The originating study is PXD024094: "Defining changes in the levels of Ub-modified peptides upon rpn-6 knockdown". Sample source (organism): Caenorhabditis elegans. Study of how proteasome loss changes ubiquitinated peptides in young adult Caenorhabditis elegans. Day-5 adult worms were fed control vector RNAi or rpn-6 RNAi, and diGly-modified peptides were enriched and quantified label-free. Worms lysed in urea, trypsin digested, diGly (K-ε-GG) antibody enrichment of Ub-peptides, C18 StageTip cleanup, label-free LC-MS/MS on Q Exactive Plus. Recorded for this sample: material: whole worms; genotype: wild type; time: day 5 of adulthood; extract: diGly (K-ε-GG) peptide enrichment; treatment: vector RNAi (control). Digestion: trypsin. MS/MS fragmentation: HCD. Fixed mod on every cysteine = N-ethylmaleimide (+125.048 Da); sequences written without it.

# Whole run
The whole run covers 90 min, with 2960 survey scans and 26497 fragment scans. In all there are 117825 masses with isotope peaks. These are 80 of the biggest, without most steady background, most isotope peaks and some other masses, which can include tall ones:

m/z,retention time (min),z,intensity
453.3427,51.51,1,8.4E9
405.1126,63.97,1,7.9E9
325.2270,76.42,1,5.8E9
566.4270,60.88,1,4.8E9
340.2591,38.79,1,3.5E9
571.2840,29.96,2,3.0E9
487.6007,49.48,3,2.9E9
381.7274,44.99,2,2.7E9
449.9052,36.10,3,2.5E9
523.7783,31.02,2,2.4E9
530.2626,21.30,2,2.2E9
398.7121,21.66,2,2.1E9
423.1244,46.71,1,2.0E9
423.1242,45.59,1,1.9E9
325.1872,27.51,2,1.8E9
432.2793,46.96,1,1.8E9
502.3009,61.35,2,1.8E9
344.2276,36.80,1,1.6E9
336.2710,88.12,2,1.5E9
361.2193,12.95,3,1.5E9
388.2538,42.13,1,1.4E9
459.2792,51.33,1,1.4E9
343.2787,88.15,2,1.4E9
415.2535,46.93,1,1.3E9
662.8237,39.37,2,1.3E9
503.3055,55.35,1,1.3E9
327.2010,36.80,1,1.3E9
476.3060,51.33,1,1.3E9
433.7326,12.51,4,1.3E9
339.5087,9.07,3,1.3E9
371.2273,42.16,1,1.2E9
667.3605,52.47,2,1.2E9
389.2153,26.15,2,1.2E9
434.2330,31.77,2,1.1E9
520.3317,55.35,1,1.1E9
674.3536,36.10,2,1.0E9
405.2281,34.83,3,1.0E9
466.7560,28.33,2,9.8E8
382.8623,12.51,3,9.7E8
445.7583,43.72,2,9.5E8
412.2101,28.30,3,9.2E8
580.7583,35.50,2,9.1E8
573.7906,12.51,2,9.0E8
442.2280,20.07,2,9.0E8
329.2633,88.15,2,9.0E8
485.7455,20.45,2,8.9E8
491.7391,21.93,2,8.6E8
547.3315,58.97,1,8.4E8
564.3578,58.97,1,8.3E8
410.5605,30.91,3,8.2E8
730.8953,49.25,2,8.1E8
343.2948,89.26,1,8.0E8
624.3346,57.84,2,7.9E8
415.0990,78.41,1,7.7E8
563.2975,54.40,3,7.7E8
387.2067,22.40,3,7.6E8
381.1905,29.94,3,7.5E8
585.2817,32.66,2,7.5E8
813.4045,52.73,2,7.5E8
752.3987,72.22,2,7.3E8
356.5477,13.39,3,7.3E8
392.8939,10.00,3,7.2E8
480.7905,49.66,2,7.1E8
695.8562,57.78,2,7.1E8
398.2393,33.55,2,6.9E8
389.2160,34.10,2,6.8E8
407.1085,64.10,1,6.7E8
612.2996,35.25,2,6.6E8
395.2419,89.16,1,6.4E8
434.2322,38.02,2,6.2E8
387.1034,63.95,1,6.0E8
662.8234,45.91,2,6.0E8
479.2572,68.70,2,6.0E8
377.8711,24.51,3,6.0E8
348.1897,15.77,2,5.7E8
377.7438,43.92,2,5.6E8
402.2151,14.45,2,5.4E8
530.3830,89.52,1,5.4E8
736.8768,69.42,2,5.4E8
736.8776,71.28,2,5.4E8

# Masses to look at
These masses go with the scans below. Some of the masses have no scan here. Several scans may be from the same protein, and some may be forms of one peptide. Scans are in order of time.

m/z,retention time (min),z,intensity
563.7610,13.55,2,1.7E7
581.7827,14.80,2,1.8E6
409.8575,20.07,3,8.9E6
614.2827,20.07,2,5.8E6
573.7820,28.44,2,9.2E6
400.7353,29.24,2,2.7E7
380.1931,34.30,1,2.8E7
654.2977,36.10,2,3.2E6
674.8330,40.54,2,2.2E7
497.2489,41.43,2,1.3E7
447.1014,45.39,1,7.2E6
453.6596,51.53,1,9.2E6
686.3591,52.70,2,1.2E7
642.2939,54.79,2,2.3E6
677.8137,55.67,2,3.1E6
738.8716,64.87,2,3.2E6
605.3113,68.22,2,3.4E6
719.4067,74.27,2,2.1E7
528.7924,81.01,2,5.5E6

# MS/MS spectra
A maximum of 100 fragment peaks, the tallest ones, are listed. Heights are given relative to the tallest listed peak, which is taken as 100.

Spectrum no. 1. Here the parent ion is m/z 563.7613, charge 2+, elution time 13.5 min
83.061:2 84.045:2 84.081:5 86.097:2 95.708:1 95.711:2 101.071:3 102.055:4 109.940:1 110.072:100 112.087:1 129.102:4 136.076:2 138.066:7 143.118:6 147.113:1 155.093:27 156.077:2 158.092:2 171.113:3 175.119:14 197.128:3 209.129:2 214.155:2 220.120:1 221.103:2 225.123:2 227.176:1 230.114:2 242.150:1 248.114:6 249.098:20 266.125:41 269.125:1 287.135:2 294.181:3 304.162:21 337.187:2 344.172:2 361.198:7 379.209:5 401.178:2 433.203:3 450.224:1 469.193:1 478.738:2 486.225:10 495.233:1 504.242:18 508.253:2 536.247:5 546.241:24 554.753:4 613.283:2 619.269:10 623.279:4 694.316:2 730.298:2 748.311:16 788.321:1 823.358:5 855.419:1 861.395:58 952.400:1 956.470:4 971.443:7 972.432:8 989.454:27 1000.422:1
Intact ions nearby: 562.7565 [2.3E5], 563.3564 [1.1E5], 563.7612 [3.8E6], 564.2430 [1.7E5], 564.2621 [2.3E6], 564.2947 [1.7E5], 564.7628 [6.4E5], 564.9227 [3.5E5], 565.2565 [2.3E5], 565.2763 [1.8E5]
Matched peaks:
* 84.045 = Imm-E-H2O
* 86.097 = Imm-L/I
* 101.071 = Imm-Q
* 102.055 = Imm-E
* 110.072 = Imm-H
* 112.087 = Imm-R-NH3
* 158.092 = y1-NH3
* 175.119 = y1
* 214.155 = internal QL-CO
* 242.150 = internal QL
* 248.114 = b2-H2O
* 249.098 = b2-NH3
* 266.125 = b2
* 287.135 = y2-NH3
* 304.162 = y2
* 361.198 = b3-H2O
* 379.209 = b3
* 433.203 = y3
* 495.233 = y8++
* 504.242 = y4
* 508.253 = b4
* 554.753 = precursor-H2O++
* 619.269 = y5
* 623.279 = b5
* 694.316 = b6
* 730.298 = y6-H2O
* 748.311 = y6
* 823.358 = b7
* 861.395 = y7
* 952.400 = b8
* 971.443 = y8-H2O
* 972.432 = y8-NH3
* 989.454 = y8
Call: HQLEDAEER, probability 99%
Source protein: Myosin-4 (unc-54, P02566)

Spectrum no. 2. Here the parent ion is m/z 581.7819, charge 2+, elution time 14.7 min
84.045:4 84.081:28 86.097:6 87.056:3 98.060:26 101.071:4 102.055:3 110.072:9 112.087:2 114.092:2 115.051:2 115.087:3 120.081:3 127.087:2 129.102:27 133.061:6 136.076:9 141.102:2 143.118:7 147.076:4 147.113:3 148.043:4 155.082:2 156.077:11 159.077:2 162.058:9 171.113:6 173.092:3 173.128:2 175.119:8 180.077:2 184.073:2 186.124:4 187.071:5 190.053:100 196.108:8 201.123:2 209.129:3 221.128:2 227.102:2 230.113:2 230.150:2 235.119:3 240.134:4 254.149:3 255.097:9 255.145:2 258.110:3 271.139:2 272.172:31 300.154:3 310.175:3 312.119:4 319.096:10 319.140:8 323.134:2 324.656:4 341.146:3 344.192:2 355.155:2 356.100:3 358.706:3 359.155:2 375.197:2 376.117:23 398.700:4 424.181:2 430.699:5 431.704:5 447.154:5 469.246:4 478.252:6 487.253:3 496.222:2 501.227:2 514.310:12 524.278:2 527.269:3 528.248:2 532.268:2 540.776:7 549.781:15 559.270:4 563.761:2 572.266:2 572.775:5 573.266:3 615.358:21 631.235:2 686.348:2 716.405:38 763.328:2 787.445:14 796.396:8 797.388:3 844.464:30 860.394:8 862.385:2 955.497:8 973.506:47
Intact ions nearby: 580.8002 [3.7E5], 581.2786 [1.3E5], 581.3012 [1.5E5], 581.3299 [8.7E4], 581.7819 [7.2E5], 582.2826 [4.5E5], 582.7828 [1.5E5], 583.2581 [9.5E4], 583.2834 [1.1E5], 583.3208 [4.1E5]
Matched peaks:
* 84.045 = Imm-E-H2O
* 102.055 = Imm-E
* 112.087 = Imm-R-NH3
* 155.082 = internal AT-H2O
* 159.077 = internal EG-CO
* 162.058 = a1
* 173.092 = internal AT
* 175.119 = y1
* 187.071 = internal EG
* 190.053 = b1
* 230.113 = internal GAT
* 255.097 = b2-CH4SO
* 255.145 = y2-NH3
* 258.110 = internal EGA
* 272.172 = y2
* 312.119 = b3-CH4SO
* 319.096 = b2
* 344.192 = internal TK[+114.0429]
* 358.706 = y5++
* 359.155 = internal EGAT
* 376.117 = b3
* 447.154 = b4
* 478.252 = y8-H2O++
* 487.253 = y8++
* 514.310 = y3
* 549.781 = precursor-CH4SO++
* 572.775 = precursor-H2O++
* 573.266 = precursor-NH3++
* 615.358 = y4
* 631.235 = b6-H2O
* 716.405 = y5
* 787.445 = y6
* 844.464 = y7
* 955.497 = y8-H2O
* 973.506 = y8
Call: [+42.0106]-M[+15.9949]EGATTK[+114.0429]PR, probability 99%
Source protein: Uncharacterized transporter slc-17.2 (C38C10.2, Q03567)

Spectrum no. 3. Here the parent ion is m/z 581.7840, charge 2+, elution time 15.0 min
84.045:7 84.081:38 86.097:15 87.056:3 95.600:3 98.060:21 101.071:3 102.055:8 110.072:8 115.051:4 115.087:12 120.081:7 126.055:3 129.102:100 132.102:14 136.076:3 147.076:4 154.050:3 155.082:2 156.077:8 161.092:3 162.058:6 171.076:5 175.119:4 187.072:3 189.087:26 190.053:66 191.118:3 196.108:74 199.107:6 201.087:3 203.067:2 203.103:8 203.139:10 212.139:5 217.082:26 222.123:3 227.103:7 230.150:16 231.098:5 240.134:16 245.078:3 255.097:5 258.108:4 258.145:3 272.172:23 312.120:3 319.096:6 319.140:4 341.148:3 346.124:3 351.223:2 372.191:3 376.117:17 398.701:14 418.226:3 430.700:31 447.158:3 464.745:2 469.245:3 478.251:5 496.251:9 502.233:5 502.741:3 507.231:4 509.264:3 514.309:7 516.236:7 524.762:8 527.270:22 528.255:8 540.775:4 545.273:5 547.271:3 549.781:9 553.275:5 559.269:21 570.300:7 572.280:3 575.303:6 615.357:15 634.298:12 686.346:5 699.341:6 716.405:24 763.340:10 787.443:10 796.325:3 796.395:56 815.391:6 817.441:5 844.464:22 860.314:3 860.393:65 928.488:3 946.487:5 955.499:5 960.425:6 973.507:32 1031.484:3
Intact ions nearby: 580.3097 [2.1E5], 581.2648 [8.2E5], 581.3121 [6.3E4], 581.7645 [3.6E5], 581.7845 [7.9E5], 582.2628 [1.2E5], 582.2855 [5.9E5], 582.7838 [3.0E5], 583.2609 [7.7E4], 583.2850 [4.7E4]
Same precursor as scan 2 and at about the same time. The peaks in common include that scan's y1, y2, y3, y4, y5, y6, y7 and y8.
Matched peaks:
* 84.045 = Imm-E-H2O
* 102.055 = Imm-E
* 162.058 = a1
* 175.119 = y1
* 190.053 = b1
* 255.097 = b2-CH4SO
* 258.108 = internal EGA
* 272.172 = y2
* 312.120 = b3-CH4SO
* 319.096 = b2
* 376.117 = b3
* 447.158 = b4
* 478.251 = y8-H2O++
* 514.309 = y3
* 549.781 = precursor-CH4SO++
* 615.357 = y4
* 716.405 = y5
* 787.443 = y6
* 844.464 = y7
* 955.499 = y8-H2O
* 973.507 = y8
Call: [+42.0106]-M[+15.9949]EGATTK[+114.0429]PR, probability 90%
Source protein: Uncharacterized transporter slc-17.2 (C38C10.2, Q03567)

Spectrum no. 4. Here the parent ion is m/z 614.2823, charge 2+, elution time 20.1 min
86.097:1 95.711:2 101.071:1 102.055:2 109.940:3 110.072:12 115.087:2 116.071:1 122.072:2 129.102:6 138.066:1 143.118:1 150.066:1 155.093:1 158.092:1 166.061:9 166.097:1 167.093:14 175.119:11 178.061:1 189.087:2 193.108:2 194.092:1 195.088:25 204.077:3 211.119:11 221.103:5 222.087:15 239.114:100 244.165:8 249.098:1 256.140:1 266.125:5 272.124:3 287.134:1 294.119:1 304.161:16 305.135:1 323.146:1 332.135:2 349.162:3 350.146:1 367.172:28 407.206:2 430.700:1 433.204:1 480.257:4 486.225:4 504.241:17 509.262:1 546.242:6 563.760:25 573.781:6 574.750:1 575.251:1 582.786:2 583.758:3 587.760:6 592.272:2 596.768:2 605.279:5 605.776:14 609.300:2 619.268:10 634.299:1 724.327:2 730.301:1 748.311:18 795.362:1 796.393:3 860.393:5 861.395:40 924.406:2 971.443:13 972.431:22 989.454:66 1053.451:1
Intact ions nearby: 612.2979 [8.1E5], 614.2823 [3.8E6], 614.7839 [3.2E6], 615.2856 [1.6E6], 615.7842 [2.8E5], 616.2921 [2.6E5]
Relative to scan 1, this peptide measures about 101.04 Da heavier. Recurring here: scan 1's y1, y2, y3, y4, y5, y6, y7 and y8. Shifted by that mass: that scan's b2 to 367.172 (b3 here), b3 to 480.257 (b4 here), b4 to 609.300 (b5 here), b5 to 724.327 (b6 here), b6 to 795.362 (b7 here).
Matched peaks:
* 86.097 = Imm-L/I
* 101.071 = Imm-Q
* 102.055 = Imm-E
* 110.072 = Imm-H
* 158.092 = y1-NH3
* 175.119 = y1
* 211.119 = a2
* 221.103 = b2-H2O
* 239.114 = b2
* 266.125 = internal HQ
* 287.134 = y2-NH3
* 304.161 = y2
* 349.162 = b3-H2O
* 350.146 = b3-NH3
* 367.172 = b3
* 433.204 = y3
* 480.257 = b4
* 504.241 = y4
* 563.760 = y9++
* 592.272 = b5-NH3
* 605.279 = precursor-H2O++
* 605.776 = precursor-NH3++
* 609.300 = b5
* 619.268 = y5
* 724.327 = b6
* 730.301 = y6-H2O
* 748.311 = y6
* 795.362 = b7
* 861.395 = y7
* 924.406 = b8
* 971.443 = y8-H2O
* 972.431 = y8-NH3
* 989.454 = y8
* 1053.451 = b9
Call: THQLEDAEER, probability 99%
Source protein: Myosin-4 (unc-54, P02566)

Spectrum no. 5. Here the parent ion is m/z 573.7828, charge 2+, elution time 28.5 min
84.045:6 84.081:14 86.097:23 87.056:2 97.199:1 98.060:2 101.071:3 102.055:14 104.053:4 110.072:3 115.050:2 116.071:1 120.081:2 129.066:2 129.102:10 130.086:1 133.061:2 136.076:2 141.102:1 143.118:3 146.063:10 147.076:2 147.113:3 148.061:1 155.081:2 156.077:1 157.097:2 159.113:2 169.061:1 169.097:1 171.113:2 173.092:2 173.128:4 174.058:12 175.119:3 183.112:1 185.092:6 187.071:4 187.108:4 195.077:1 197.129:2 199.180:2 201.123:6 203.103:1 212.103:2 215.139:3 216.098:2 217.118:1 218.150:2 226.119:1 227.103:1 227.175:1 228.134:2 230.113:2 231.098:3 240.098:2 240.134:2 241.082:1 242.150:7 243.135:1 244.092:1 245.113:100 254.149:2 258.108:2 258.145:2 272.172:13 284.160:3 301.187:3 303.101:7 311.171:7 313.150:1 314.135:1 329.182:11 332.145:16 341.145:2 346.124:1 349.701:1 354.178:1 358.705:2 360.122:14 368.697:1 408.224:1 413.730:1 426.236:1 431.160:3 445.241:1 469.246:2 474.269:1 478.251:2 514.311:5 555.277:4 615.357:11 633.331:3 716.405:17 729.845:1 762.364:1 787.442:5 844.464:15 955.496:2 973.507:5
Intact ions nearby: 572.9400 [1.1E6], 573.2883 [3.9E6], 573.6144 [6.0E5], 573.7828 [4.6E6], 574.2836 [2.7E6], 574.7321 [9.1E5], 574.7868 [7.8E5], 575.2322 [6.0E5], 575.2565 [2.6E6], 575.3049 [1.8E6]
Against scan 2, the neutral mass is about 16.00 Da lighter. Recurring here: that scan's y2, y3, y4, y5, y5++, y6, y7 and y8. Shifted by that mass: that scan's b1 to 174.058, b2 to 303.101, b3 to 360.122, b4 to 431.160.
Matched peaks:
* 84.045 = Imm-E-H2O
* 102.055 = Imm-E
* 104.053 = Imm-M
* 146.063 = a1
* 174.058 = b1
* 175.119 = y1
* 212.103 = internal GAT-H2O
* 230.113 = internal GAT
* 240.098 = internal EGA-H2O
* 258.108 = internal EGA
* 272.172 = y2
* 303.101 = b2
* 349.701 = y5-H2O++
* 358.705 = y5++
* 360.122 = b3
* 413.730 = y7-H2O++
* 431.160 = b4
* 445.241 = internal TTK[+114.0429]
* 478.251 = y8-H2O++
* 514.311 = y3
* 615.357 = y4
* 716.405 = y5
* 787.442 = y6
* 844.464 = y7
* 955.496 = y8-H2O
* 973.507 = y8
Call: [+42.0106]-MEGATTK[+114.0429]PR, probability 99%
Source protein: Uncharacterized transporter slc-17.2 (C38C10.2, Q03567)

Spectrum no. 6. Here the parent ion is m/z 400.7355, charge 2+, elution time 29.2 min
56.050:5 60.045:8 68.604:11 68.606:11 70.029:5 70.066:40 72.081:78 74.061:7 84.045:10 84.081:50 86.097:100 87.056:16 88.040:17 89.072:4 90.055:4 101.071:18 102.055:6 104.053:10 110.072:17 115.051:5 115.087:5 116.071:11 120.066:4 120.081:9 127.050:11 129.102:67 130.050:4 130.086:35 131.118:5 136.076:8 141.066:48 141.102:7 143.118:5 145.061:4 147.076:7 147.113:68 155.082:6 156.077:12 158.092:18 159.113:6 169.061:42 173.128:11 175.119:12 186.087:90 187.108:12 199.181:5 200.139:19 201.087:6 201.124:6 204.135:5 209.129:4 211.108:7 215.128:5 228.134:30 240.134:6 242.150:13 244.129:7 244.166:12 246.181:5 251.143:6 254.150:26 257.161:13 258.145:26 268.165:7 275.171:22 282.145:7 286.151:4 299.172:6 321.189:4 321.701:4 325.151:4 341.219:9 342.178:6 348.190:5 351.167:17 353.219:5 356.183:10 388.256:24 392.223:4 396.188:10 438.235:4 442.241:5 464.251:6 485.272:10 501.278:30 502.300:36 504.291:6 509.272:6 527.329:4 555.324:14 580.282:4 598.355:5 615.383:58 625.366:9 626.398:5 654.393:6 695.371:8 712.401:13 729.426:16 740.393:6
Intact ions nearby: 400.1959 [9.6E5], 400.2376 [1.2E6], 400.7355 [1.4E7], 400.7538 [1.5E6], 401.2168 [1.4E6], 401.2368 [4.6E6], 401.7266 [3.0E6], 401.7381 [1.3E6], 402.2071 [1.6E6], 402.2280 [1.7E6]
Matched peaks:
* 84.045 = Imm-Q-NH3
* 84.081 = Imm-K-NH3
* 86.097 = Imm-L/I
* 87.056 = Imm-N
* 101.071 = Imm-Q
* 129.102 = y1-H2O
* 130.086 = y1-NH3
* 147.113 = y1
* 158.092 = a2
* 169.061 = b2-NH3
* 186.087 = b2
* 257.161 = y2-H2O
* 258.145 = y2-NH3
* 275.171 = y2
* 282.145 = b3-NH3
* 299.172 = b3
* 341.219 = internal LNL
* 342.178 = internal NLN
* 388.256 = y3
* 392.223 = precursor-NH3++
* 396.188 = b4-NH3
* 485.272 = y4-NH3
* 502.300 = y4
* 509.272 = b5-NH3
* 598.355 = y5-NH3
* 615.383 = y5
* 712.401 = y6-NH3
* 729.426 = y6
Call: ANLNLQK, probability 99%
Source protein: Myosin-4 (unc-54, P02566)

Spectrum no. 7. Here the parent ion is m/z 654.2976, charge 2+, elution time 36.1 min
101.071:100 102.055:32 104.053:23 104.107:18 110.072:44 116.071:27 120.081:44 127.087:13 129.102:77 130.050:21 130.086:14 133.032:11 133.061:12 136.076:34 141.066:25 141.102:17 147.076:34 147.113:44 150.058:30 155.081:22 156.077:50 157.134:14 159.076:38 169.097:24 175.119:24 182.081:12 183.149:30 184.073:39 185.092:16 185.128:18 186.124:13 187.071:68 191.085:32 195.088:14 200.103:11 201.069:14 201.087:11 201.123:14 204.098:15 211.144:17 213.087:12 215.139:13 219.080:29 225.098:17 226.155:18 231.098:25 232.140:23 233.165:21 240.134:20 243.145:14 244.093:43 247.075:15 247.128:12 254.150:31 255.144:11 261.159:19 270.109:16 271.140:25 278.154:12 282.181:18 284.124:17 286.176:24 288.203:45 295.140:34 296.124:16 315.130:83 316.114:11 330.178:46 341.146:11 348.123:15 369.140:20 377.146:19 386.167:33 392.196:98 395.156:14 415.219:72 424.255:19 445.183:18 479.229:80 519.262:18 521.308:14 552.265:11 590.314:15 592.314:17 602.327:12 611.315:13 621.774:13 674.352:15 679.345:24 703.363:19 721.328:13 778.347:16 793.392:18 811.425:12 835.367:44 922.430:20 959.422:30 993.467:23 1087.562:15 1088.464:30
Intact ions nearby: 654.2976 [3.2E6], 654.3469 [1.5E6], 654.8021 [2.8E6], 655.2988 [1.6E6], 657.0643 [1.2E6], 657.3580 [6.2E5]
Matched peaks:
* 101.071 = Imm-Q
* 102.055 = Imm-E
* 104.053 = Imm-M
* 150.058 = y1
* 159.076 = a2
* 187.071 = b2
* 315.130 = b3
* 369.140 = b4-NH3
* 386.167 = b4
* 392.196 = y2
* 479.229 = y3
* 552.265 = y9-H2O++
* 592.314 = y4
* 679.345 = y5
* 793.392 = y6
* 922.430 = y7
* 993.467 = y8
Call: ADQAENSLSK[+114.0429]M, probability 99%
Source protein: Myosin-4 (unc-54, P02566)

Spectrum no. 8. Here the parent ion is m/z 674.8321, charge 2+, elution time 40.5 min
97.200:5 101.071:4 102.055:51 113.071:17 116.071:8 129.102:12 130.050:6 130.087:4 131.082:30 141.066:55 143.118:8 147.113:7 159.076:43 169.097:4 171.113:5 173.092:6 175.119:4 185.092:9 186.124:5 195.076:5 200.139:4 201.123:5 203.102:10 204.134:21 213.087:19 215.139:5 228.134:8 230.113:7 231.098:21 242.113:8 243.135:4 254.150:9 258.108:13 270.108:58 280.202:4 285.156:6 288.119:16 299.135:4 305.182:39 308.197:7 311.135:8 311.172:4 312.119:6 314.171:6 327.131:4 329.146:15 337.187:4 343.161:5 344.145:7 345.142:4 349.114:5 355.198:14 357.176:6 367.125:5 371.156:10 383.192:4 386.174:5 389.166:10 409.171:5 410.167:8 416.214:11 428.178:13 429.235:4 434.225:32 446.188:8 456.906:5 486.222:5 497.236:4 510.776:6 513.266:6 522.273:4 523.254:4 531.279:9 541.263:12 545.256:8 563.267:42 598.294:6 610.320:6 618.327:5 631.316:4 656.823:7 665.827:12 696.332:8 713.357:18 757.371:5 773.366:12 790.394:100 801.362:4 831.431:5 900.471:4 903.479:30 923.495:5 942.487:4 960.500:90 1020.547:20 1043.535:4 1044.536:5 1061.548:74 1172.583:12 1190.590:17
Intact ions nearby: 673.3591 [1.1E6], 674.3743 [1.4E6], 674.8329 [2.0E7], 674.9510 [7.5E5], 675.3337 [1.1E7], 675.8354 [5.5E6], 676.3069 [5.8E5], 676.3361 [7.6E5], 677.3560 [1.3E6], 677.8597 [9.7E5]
Matched peaks:
* 102.055 = Imm-E
* 129.102 = y1-H2O
* 130.087 = y1-NH3
* 131.082 = a2
* 141.066 = b2-H2O
* 143.118 = internal GI-CO
* 147.113 = y1
* 159.076 = b2
* 171.113 = internal GI
* 186.124 = y2-H2O
* 200.139 = internal IN-CO
* 203.102 = internal TE-CO
* 204.134 = y2
* 213.087 = internal TE-H2O
* 215.139 = internal LE-CO
* 228.134 = internal IN
* 231.098 = internal TE
* 243.135 = internal LE
* 270.108 = b3-H2O
* 285.156 = internal GIN
* 288.119 = b3
* 305.182 = y3
* 357.176 = internal NLE
* 371.156 = b4-H2O
* 389.166 = b4
* 416.214 = y4-H2O
* 428.178 = b5-H2O
* 434.225 = y4
* 446.188 = b5
* 486.222 = internal NLEE
* 522.273 = y10-H2O++
* 531.279 = y10++
* 541.263 = b6-H2O
* 545.256 = y5-H2O
* 563.267 = y5
* 665.827 = precursor-H2O++
* 773.366 = y7-NH3
* 790.394 = y7
* 903.479 = y8
* 942.487 = y9-H2O
* 960.500 = y9
* 1043.535 = y10-H2O
* 1044.536 = y10-H2O 13C
* 1061.548 = y10
* 1172.583 = y11-H2O
* 1190.590 = y11
Call: GTETGINLEETGK, probability 99%
Source protein: ATP synthase subunit alpha, mitochondrial (atp-1, Q9XXK1)

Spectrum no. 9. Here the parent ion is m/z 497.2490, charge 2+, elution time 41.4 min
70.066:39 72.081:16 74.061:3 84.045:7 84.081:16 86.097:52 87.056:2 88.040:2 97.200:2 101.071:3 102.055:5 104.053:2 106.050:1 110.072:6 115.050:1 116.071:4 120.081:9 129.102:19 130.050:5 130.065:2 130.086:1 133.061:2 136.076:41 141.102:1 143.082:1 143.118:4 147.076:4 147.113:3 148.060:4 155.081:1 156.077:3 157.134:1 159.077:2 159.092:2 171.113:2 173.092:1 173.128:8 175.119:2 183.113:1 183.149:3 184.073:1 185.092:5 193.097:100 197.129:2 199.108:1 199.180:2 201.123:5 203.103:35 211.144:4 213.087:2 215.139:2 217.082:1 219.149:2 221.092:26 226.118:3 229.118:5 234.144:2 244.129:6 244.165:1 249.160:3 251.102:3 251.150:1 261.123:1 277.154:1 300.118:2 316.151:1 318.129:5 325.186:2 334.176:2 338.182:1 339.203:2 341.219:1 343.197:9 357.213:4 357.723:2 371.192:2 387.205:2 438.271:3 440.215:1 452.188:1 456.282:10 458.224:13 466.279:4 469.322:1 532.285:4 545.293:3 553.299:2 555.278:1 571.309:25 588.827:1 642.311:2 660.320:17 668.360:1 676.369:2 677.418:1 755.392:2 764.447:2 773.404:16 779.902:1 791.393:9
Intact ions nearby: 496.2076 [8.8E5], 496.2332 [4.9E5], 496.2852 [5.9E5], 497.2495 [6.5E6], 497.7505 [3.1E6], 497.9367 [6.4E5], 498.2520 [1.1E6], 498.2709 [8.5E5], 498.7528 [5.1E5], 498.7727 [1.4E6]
Matched peaks:
* 70.066 = Imm-P
* 72.081 = Imm-V
* 84.081 = Imm-K-NH3
* 86.097 = Imm-L/I
* 88.040 = y1-H2O
* 106.050 = y1
* 136.076 = Imm-Y
* 185.092 = y2-H2O
* 193.097 = a2
* 201.123 = internal LD-CO
* 203.103 = y2
* 213.087 = internal DP
* 221.092 = b2
* 229.118 = internal LD
* 244.129 = internal DK
* 249.160 = internal YL-CO
* 277.154 = internal YL
* 300.118 = y3-H2O
* 318.129 = y3
* 334.176 = b3
* 343.197 = internal DKV
* 357.213 = internal LDK
* 387.205 = y7++
* 456.282 = internal LDKV
* 458.224 = internal DKVD
* 545.293 = y5
* 642.311 = y6-H2O
* 660.320 = y6
* 676.369 = b6
* 755.392 = y7-H2O
* 773.404 = y7
* 791.393 = b7
Call: GYLDKVDPS, probability 98%
Source protein: ATP synthase subunit alpha, mitochondrial (atp-1, Q9XXK1)

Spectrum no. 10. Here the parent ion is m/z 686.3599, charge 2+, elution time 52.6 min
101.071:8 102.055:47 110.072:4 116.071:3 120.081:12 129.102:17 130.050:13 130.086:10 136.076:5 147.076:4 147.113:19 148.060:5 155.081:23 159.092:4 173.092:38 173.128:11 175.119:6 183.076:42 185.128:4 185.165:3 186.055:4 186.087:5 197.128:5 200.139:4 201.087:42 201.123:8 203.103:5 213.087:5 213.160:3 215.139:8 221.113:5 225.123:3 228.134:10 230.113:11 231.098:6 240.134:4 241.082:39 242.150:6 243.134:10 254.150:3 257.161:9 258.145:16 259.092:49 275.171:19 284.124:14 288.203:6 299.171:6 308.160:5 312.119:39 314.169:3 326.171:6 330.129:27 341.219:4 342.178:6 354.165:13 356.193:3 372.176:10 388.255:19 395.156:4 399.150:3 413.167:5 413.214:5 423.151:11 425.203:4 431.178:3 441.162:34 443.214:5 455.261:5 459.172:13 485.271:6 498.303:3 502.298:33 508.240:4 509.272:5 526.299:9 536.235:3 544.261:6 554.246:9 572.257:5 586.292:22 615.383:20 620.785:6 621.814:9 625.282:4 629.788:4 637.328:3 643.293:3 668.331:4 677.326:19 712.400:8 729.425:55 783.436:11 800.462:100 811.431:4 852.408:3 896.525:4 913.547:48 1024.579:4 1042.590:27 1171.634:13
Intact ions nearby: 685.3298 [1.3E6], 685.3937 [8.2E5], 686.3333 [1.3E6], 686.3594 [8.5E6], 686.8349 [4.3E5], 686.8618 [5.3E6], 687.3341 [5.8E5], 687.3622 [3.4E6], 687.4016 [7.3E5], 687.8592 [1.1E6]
Relative to scan 6, the neutral mass is about 571.25 Da heavier. The peaks in common include scan 6's y1, y2, y3, y4, y5 and y6.
Matched peaks:
* 101.071 = Imm-Q
* 102.055 = a1
* 129.102 = y1-H2O
* 130.086 = y1-NH3
* 147.113 = y1
* 173.092 = a2
* 183.076 = b2-H2O
* 185.128 = internal LA
* 186.087 = internal AN
* 200.139 = internal NL-CO
* 201.087 = b2
* 215.139 = internal EL-CO
* 225.123 = internal EL-H2O
* 228.134 = internal NL
* 231.098 = internal EE-CO
* 241.082 = internal EE-H2O
* 242.150 = internal LQ
* 243.134 = internal EL
* 257.161 = y2-H2O
* 258.145 = y2-NH3
* 259.092 = internal EE
* 275.171 = y2
* 299.171 = internal LAN
* 312.119 = b3-H2O
* 314.169 = internal ELA
* 330.129 = b3
* 341.219 = internal LNL
* 342.178 = internal NLN
* 354.165 = internal EEL-H2O
* 356.193 = internal NLQ
* 372.176 = internal EEL
* 388.255 = y3
* 413.214 = internal ANLN
* 431.178 = a4
* 441.162 = b4-H2O
* 443.214 = internal AEEL
* 455.261 = internal NLNL
* 459.172 = b4
* 485.271 = y4-NH3
* 502.298 = y4
* 544.261 = a5
* 554.246 = b5-H2O
* 572.257 = b5
* 615.383 = y5
* 625.282 = b6-H2O
* 643.293 = b6
* 712.400 = y6-NH3
* 729.425 = y6
* 783.436 = y7-NH3
* 800.462 = y7
* 852.408 = b8-H2O
* 896.525 = y8-NH3
* 913.547 = y8
* 1024.579 = y9-H2O
* 1042.590 = y9
* 1171.634 = y10
Call: EAEELANLNLQK, probability 99%
Source protein: Myosin-4 (unc-54, P02566)

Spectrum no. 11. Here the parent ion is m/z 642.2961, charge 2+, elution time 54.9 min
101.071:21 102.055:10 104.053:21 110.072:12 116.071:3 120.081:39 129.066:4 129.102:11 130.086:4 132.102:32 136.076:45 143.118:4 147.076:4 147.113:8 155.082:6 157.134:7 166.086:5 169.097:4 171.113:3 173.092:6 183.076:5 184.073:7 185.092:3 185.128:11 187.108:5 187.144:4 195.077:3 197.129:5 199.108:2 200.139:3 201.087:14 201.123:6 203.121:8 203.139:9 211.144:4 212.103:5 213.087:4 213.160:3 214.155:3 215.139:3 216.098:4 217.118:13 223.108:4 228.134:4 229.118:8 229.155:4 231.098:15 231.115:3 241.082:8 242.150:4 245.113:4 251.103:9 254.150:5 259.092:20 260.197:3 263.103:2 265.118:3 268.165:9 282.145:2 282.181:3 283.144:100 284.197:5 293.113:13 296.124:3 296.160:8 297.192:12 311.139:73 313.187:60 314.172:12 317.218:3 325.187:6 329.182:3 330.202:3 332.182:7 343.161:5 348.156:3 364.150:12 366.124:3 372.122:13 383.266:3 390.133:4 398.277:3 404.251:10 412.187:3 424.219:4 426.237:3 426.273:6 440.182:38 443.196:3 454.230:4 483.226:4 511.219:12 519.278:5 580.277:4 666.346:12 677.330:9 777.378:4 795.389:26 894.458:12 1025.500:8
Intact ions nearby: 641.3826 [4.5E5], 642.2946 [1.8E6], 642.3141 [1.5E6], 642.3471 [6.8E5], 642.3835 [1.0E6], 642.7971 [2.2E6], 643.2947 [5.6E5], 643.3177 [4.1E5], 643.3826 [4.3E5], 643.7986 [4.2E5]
Matched peaks:
* 102.055 = a1
* 104.053 = Imm-M
* 120.081 = Imm-F
* 129.102 = y1-H2O
* 130.086 = y1-NH3
* 147.113 = y1
* 231.098 = a2
* 241.082 = b2-H2O
* 259.092 = b2
* 260.197 = y2
* 317.218 = y3
* 372.122 = b3-H2O
* 390.133 = b3
* 404.251 = y4
* 519.278 = y5
* 666.346 = y6
* 777.378 = y7-H2O
* 795.389 = y7
* 894.458 = y8
* 1025.500 = y9
Call: EEMVEFDSGIK, probability 99%
Source protein: ATP synthase subunit alpha, mitochondrial (atp-1, Q9XXK1)

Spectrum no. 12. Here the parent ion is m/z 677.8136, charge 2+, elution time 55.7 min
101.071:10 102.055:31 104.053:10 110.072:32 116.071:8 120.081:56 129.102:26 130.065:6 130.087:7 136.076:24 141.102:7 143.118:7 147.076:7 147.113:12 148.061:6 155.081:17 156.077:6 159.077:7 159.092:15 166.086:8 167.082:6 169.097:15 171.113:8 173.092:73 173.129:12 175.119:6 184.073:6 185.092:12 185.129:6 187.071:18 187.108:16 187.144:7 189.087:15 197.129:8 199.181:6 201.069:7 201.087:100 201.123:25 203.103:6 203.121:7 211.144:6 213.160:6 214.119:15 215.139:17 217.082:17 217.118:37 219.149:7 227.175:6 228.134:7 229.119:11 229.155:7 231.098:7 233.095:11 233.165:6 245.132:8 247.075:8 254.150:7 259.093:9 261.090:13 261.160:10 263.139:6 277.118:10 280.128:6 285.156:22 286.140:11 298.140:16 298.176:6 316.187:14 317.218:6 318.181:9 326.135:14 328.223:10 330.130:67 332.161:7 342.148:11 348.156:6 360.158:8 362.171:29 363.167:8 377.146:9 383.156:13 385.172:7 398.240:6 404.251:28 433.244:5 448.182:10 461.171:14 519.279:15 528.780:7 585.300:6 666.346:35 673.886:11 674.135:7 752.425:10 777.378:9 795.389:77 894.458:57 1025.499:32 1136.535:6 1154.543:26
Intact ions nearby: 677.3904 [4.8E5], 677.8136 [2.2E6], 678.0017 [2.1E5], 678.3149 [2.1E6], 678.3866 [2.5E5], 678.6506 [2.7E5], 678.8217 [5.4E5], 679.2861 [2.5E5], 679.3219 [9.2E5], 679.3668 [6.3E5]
Against scan 11, this peptide measures about 71.03 Da heavier. Shared peaks include that scan's y1, y3, y4, y5, y6, y7, y8 and y9. Shifted by that mass: scan 11's b2 to 330.130 (b3 here), b3 to 461.171 (b4 here).
Matched peaks:
* 102.055 = Imm-E
* 104.053 = Imm-M
* 120.081 = Imm-F
* 129.102 = y1-H2O
* 130.087 = y1-NH3
* 143.118 = internal GI-CO
* 147.113 = y1
* 171.113 = internal GI
* 173.092 = a2
* 201.087 = b2
* 201.123 = internal VE-CO
* 229.119 = internal VE
* 231.098 = internal EE-CO
* 233.095 = internal EM-CO
* 259.093 = internal EE
* 261.090 = internal EM
* 277.118 = internal EF
* 317.218 = y3
* 330.130 = b3
* 342.148 = internal EMV-H2O
* 360.158 = internal EMV
* 404.251 = y4
* 461.171 = b4
* 519.279 = y5
* 666.346 = y6
* 777.378 = y7-H2O
* 795.389 = y7
* 894.458 = y8
* 1025.499 = y9
* 1136.535 = y10-H2O
* 1154.543 = y10
Call: AEEMVEFDSGIK, probability 99%
Source protein: ATP synthase subunit alpha, mitochondrial (atp-1, Q9XXK1)

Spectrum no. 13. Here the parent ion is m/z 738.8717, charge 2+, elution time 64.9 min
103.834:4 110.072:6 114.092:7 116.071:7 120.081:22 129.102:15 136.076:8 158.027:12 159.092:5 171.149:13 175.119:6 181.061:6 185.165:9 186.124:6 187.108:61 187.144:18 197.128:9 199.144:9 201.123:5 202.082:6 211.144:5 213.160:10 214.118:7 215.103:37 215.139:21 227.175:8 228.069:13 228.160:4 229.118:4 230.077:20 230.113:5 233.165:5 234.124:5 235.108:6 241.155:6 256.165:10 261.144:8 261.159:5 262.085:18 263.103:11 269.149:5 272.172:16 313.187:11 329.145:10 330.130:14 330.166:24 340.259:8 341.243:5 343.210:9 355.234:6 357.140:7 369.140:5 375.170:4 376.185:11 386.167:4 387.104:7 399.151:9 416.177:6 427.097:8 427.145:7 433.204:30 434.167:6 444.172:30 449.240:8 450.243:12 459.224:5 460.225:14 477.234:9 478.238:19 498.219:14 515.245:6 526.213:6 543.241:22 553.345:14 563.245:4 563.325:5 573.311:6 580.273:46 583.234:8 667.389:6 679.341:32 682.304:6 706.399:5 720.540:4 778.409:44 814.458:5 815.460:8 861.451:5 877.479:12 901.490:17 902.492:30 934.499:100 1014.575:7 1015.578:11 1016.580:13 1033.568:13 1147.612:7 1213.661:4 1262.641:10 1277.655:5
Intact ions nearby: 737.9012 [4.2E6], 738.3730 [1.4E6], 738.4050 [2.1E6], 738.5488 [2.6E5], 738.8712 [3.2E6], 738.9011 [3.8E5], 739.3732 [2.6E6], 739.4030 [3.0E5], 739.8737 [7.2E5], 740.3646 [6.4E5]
Matched peaks:
* 120.081 = Imm-F
* 129.102 = y1-H2O
* 171.149 = internal VV-CO
* 186.124 = internal NV-CO
* 187.108 = a2
* 199.144 = internal VV
* 202.082 = internal DN-CO
* 214.118 = internal NV
* 215.103 = b2
* 230.077 = internal DN
* 256.165 = internal VGV
* 329.145 = internal VDN
* 330.130 = b3
* 355.234 = internal VGVV
* 376.185 = y3
* 386.167 = internal DNVG
* 416.177 = y4-NH3
* 427.145 = b4-NH3
* 433.204 = y4
* 434.167 = internal FGND
* 444.172 = b4
* 515.245 = a5
* 526.213 = b5-NH3
* 543.241 = b5
* 563.245 = y5-NH3
* 580.273 = y5
* 583.234 = b6-NH3
* 679.341 = y6
* 682.304 = b7-NH3
* 778.409 = y7
* 877.479 = y8
* 934.499 = y9
* 1033.568 = y10
* 1147.612 = y11
* 1262.641 = y12
Call: DVDNVGVVVFGNDK, probability 99%
Source protein: ATP synthase subunit alpha, mitochondrial (atp-1, Q9XXK1)

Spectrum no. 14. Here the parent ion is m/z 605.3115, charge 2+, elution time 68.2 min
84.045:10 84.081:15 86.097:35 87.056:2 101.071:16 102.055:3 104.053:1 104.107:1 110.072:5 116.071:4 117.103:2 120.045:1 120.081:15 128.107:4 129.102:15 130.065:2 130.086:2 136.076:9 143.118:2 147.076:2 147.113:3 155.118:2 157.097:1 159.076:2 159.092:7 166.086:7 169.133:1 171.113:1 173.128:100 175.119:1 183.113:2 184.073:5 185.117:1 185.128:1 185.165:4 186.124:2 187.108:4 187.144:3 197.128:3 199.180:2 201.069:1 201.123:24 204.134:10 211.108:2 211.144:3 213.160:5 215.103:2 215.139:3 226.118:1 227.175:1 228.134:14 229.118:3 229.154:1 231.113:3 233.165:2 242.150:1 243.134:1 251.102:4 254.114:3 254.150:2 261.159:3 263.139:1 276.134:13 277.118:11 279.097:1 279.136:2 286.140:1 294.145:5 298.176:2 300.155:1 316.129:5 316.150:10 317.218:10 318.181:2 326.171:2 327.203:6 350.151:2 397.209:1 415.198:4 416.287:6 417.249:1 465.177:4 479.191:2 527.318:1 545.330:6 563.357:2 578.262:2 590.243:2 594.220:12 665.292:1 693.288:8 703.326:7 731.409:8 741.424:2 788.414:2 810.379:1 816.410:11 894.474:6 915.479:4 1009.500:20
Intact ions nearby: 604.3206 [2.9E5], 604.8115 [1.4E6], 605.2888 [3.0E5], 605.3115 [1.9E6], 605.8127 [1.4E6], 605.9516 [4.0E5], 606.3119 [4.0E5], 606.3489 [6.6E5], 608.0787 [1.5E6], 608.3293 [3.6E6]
Matched peaks:
* 84.045 = Imm-E-H2O
* 84.081 = Imm-K-NH3
* 86.097 = Imm-L/I
* 102.055 = Imm-E
* 129.102 = y1-H2O
* 130.086 = y1-NH3
* 136.076 = Imm-Y
* 143.118 = internal IG-CO
* 147.113 = y1
* 159.092 = Imm-W
* 171.113 = internal IG
* 173.128 = a2
* 183.113 = b2-H2O
* 185.165 = internal VI-CO
* 186.124 = y2-H2O
* 187.108 = y2-NH3
* 201.123 = b2
* 204.134 = y2
* 211.108 = internal EV-H2O
* 213.160 = internal VI
* 215.103 = internal VD
* 229.118 = internal EV
* 251.102 = internal DY-CO
* 279.097 = internal DY
* 316.129 = internal WE
* 316.150 = b3
* 317.218 = y3
* 350.151 = internal YW
* 415.198 = internal WEV
* 416.287 = y4
* 465.177 = internal DYW
* 479.191 = internal YWE
* 527.318 = y5-H2O
* 545.330 = y5
* 578.262 = internal YWEV
* 594.220 = internal DYWE
* 665.292 = b5
* 731.409 = y6
* 894.474 = y7
* 1009.500 = y8
Call: TVDYWEVIGK, probability 99%
Source protein: Asparagine--tRNA ligase, cytoplasmic (nars-1, Q19722)

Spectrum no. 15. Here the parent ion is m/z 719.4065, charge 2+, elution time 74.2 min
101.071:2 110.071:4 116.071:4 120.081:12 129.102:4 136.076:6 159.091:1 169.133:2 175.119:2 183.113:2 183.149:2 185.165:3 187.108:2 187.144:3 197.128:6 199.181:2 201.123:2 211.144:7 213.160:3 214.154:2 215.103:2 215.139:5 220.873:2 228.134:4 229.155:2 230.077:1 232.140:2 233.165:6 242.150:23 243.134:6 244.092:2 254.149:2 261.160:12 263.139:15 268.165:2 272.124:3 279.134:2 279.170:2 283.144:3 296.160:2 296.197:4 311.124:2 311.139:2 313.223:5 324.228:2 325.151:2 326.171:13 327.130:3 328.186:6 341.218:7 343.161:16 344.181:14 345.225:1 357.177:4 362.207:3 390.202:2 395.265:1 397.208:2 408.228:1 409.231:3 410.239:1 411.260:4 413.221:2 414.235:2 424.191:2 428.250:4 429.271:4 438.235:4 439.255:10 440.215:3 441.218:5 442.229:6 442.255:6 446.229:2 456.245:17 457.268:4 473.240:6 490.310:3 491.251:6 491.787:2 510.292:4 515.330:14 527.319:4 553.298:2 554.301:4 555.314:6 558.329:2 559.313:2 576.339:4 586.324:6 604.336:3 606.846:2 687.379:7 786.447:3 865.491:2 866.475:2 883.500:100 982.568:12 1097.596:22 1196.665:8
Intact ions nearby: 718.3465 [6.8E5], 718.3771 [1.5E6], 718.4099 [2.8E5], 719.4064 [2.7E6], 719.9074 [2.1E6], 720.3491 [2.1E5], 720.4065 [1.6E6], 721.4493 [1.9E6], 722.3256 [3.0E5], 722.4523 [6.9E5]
Matched peaks:
* 101.071 = a2
* 169.133 = internal VP-CO
* 175.119 = y1
* 185.165 = internal IV-CO
* 187.108 = internal VD-CO
* 197.128 = internal VP
* 213.160 = internal IV
* 214.154 = a3
* 215.103 = internal VD
* 230.077 = internal GDG
* 232.140 = y2
* 242.150 = b3
* 254.149 = internal PVG
* 272.124 = internal VGD
* 296.197 = internal VPV
* 313.223 = a4
* 328.186 = internal IVD
* 341.218 = b4
* 343.161 = internal GDGL
* 345.225 = y3
* 428.250 = a5
* 438.235 = b5-H2O
* 442.255 = y9++
* 456.245 = b5
* 491.787 = y10++
* 515.330 = y5
* 527.319 = a6
* 555.314 = b6
* 687.379 = y7
* 786.447 = y8
* 865.491 = y9-H2O
* 866.475 = y9-NH3
* 883.500 = y9
* 982.568 = y10
* 1097.596 = y11
* 1196.665 = y12
Call: GAIVDVPVGDGLLGR, probability 99%
Source protein: ATP synthase subunit alpha, mitochondrial (atp-1, Q9XXK1)

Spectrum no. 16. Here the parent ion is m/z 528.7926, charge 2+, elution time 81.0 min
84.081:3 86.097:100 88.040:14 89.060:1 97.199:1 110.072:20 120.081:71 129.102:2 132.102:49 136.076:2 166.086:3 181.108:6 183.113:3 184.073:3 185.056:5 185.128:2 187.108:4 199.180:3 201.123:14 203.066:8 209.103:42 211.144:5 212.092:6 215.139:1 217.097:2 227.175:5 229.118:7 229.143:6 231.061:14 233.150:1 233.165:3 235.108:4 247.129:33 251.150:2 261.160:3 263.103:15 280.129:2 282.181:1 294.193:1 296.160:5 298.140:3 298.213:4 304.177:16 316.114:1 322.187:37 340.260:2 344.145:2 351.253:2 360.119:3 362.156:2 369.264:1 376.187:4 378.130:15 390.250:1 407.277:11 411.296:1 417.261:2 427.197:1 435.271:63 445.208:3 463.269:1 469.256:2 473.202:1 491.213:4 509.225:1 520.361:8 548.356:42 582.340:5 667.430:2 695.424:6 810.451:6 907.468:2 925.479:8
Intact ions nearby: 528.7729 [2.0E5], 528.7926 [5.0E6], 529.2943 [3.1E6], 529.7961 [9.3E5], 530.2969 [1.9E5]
Matched peaks:
* 86.097 = Imm-L/I
* 88.040 = Imm-D
* 110.072 = Imm-H
* 120.081 = Imm-F
* 132.102 = y1
* 181.108 = a2
* 185.128 = internal AL
* 199.180 = internal LI-CO
* 203.066 = internal DD-CO
* 209.103 = b2
* 227.175 = internal LI
* 229.118 = y2-H2O
* 231.061 = internal DD
* 233.165 = internal IF-CO
* 235.108 = internal FD-CO
* 247.129 = y2
* 261.160 = internal IF
* 263.103 = internal FD
* 294.193 = a3
* 298.213 = internal ALI
* 304.177 = b3-H2O
* 322.187 = b3
* 340.260 = internal LII
* 344.145 = y3-H2O
* 362.156 = y3
* 376.187 = internal IFD
* 378.130 = internal FDD
* 407.277 = a4
* 411.296 = internal ALII
* 417.261 = b4-H2O
* 435.271 = b4
* 491.213 = y4-H2O
* 509.225 = y4
* 520.361 = a5
* 548.356 = b5
* 667.430 = a6
* 695.424 = b6
* 810.451 = b7
* 907.468 = b8-H2O
* 925.479 = b8
Call: HALIIFDDL, probability 99%
Source protein: ATP synthase subunit alpha, mitochondrial (atp-1, Q9XXK1)

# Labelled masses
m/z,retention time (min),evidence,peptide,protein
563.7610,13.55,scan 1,HQLEDAEER,unc-54
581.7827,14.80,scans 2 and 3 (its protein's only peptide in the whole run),[+42.0106]-M[+15.9949]EGATTK[+114.0429]PR,C38C10.2 (rests on one peptide)
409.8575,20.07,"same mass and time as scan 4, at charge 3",THQLEDAEER,unc-54
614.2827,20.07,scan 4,THQLEDAEER,unc-54
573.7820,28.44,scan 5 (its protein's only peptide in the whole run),[+42.0106]-MEGATTK[+114.0429]PR,C38C10.2 (rests on one peptide)
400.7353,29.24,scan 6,ANLNLQK,unc-54
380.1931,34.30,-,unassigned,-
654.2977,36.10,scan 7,ADQAENSLSK[+114.0429]M,unc-54
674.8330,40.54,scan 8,GTETGINLEETGK,atp-1
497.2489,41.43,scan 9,GYLDKVDPS,atp-1
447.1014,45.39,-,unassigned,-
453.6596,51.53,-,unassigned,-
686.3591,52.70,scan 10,EAEELANLNLQK,unc-54
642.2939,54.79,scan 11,EEMVEFDSGIK,atp-1
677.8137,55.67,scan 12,AEEMVEFDSGIK,atp-1
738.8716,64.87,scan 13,DVDNVGVVVFGNDK,atp-1
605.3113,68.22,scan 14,TVDYWEVIGK,nars-1
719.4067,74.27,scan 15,GAIVDVPVGDGLLGR,atp-1
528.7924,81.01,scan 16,HALIIFDDL,atp-1

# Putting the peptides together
- Scans 1, 4, 6, 7 and 10: 5 peptides of Myosin-4 (unc-54, P02566). These scans cover residues 1893-1904 and 1909-1929 of its 1963 residues.
- Scans 8, 9, 11, 12, 13, 15 and 16: 7 peptides of ATP synthase subunit alpha, mitochondrial (atp-1, Q9XXK1). These scans cover residues 46-58, 77-88, 95-108, 120-134, 291-299 and 479-487 of its 538 residues.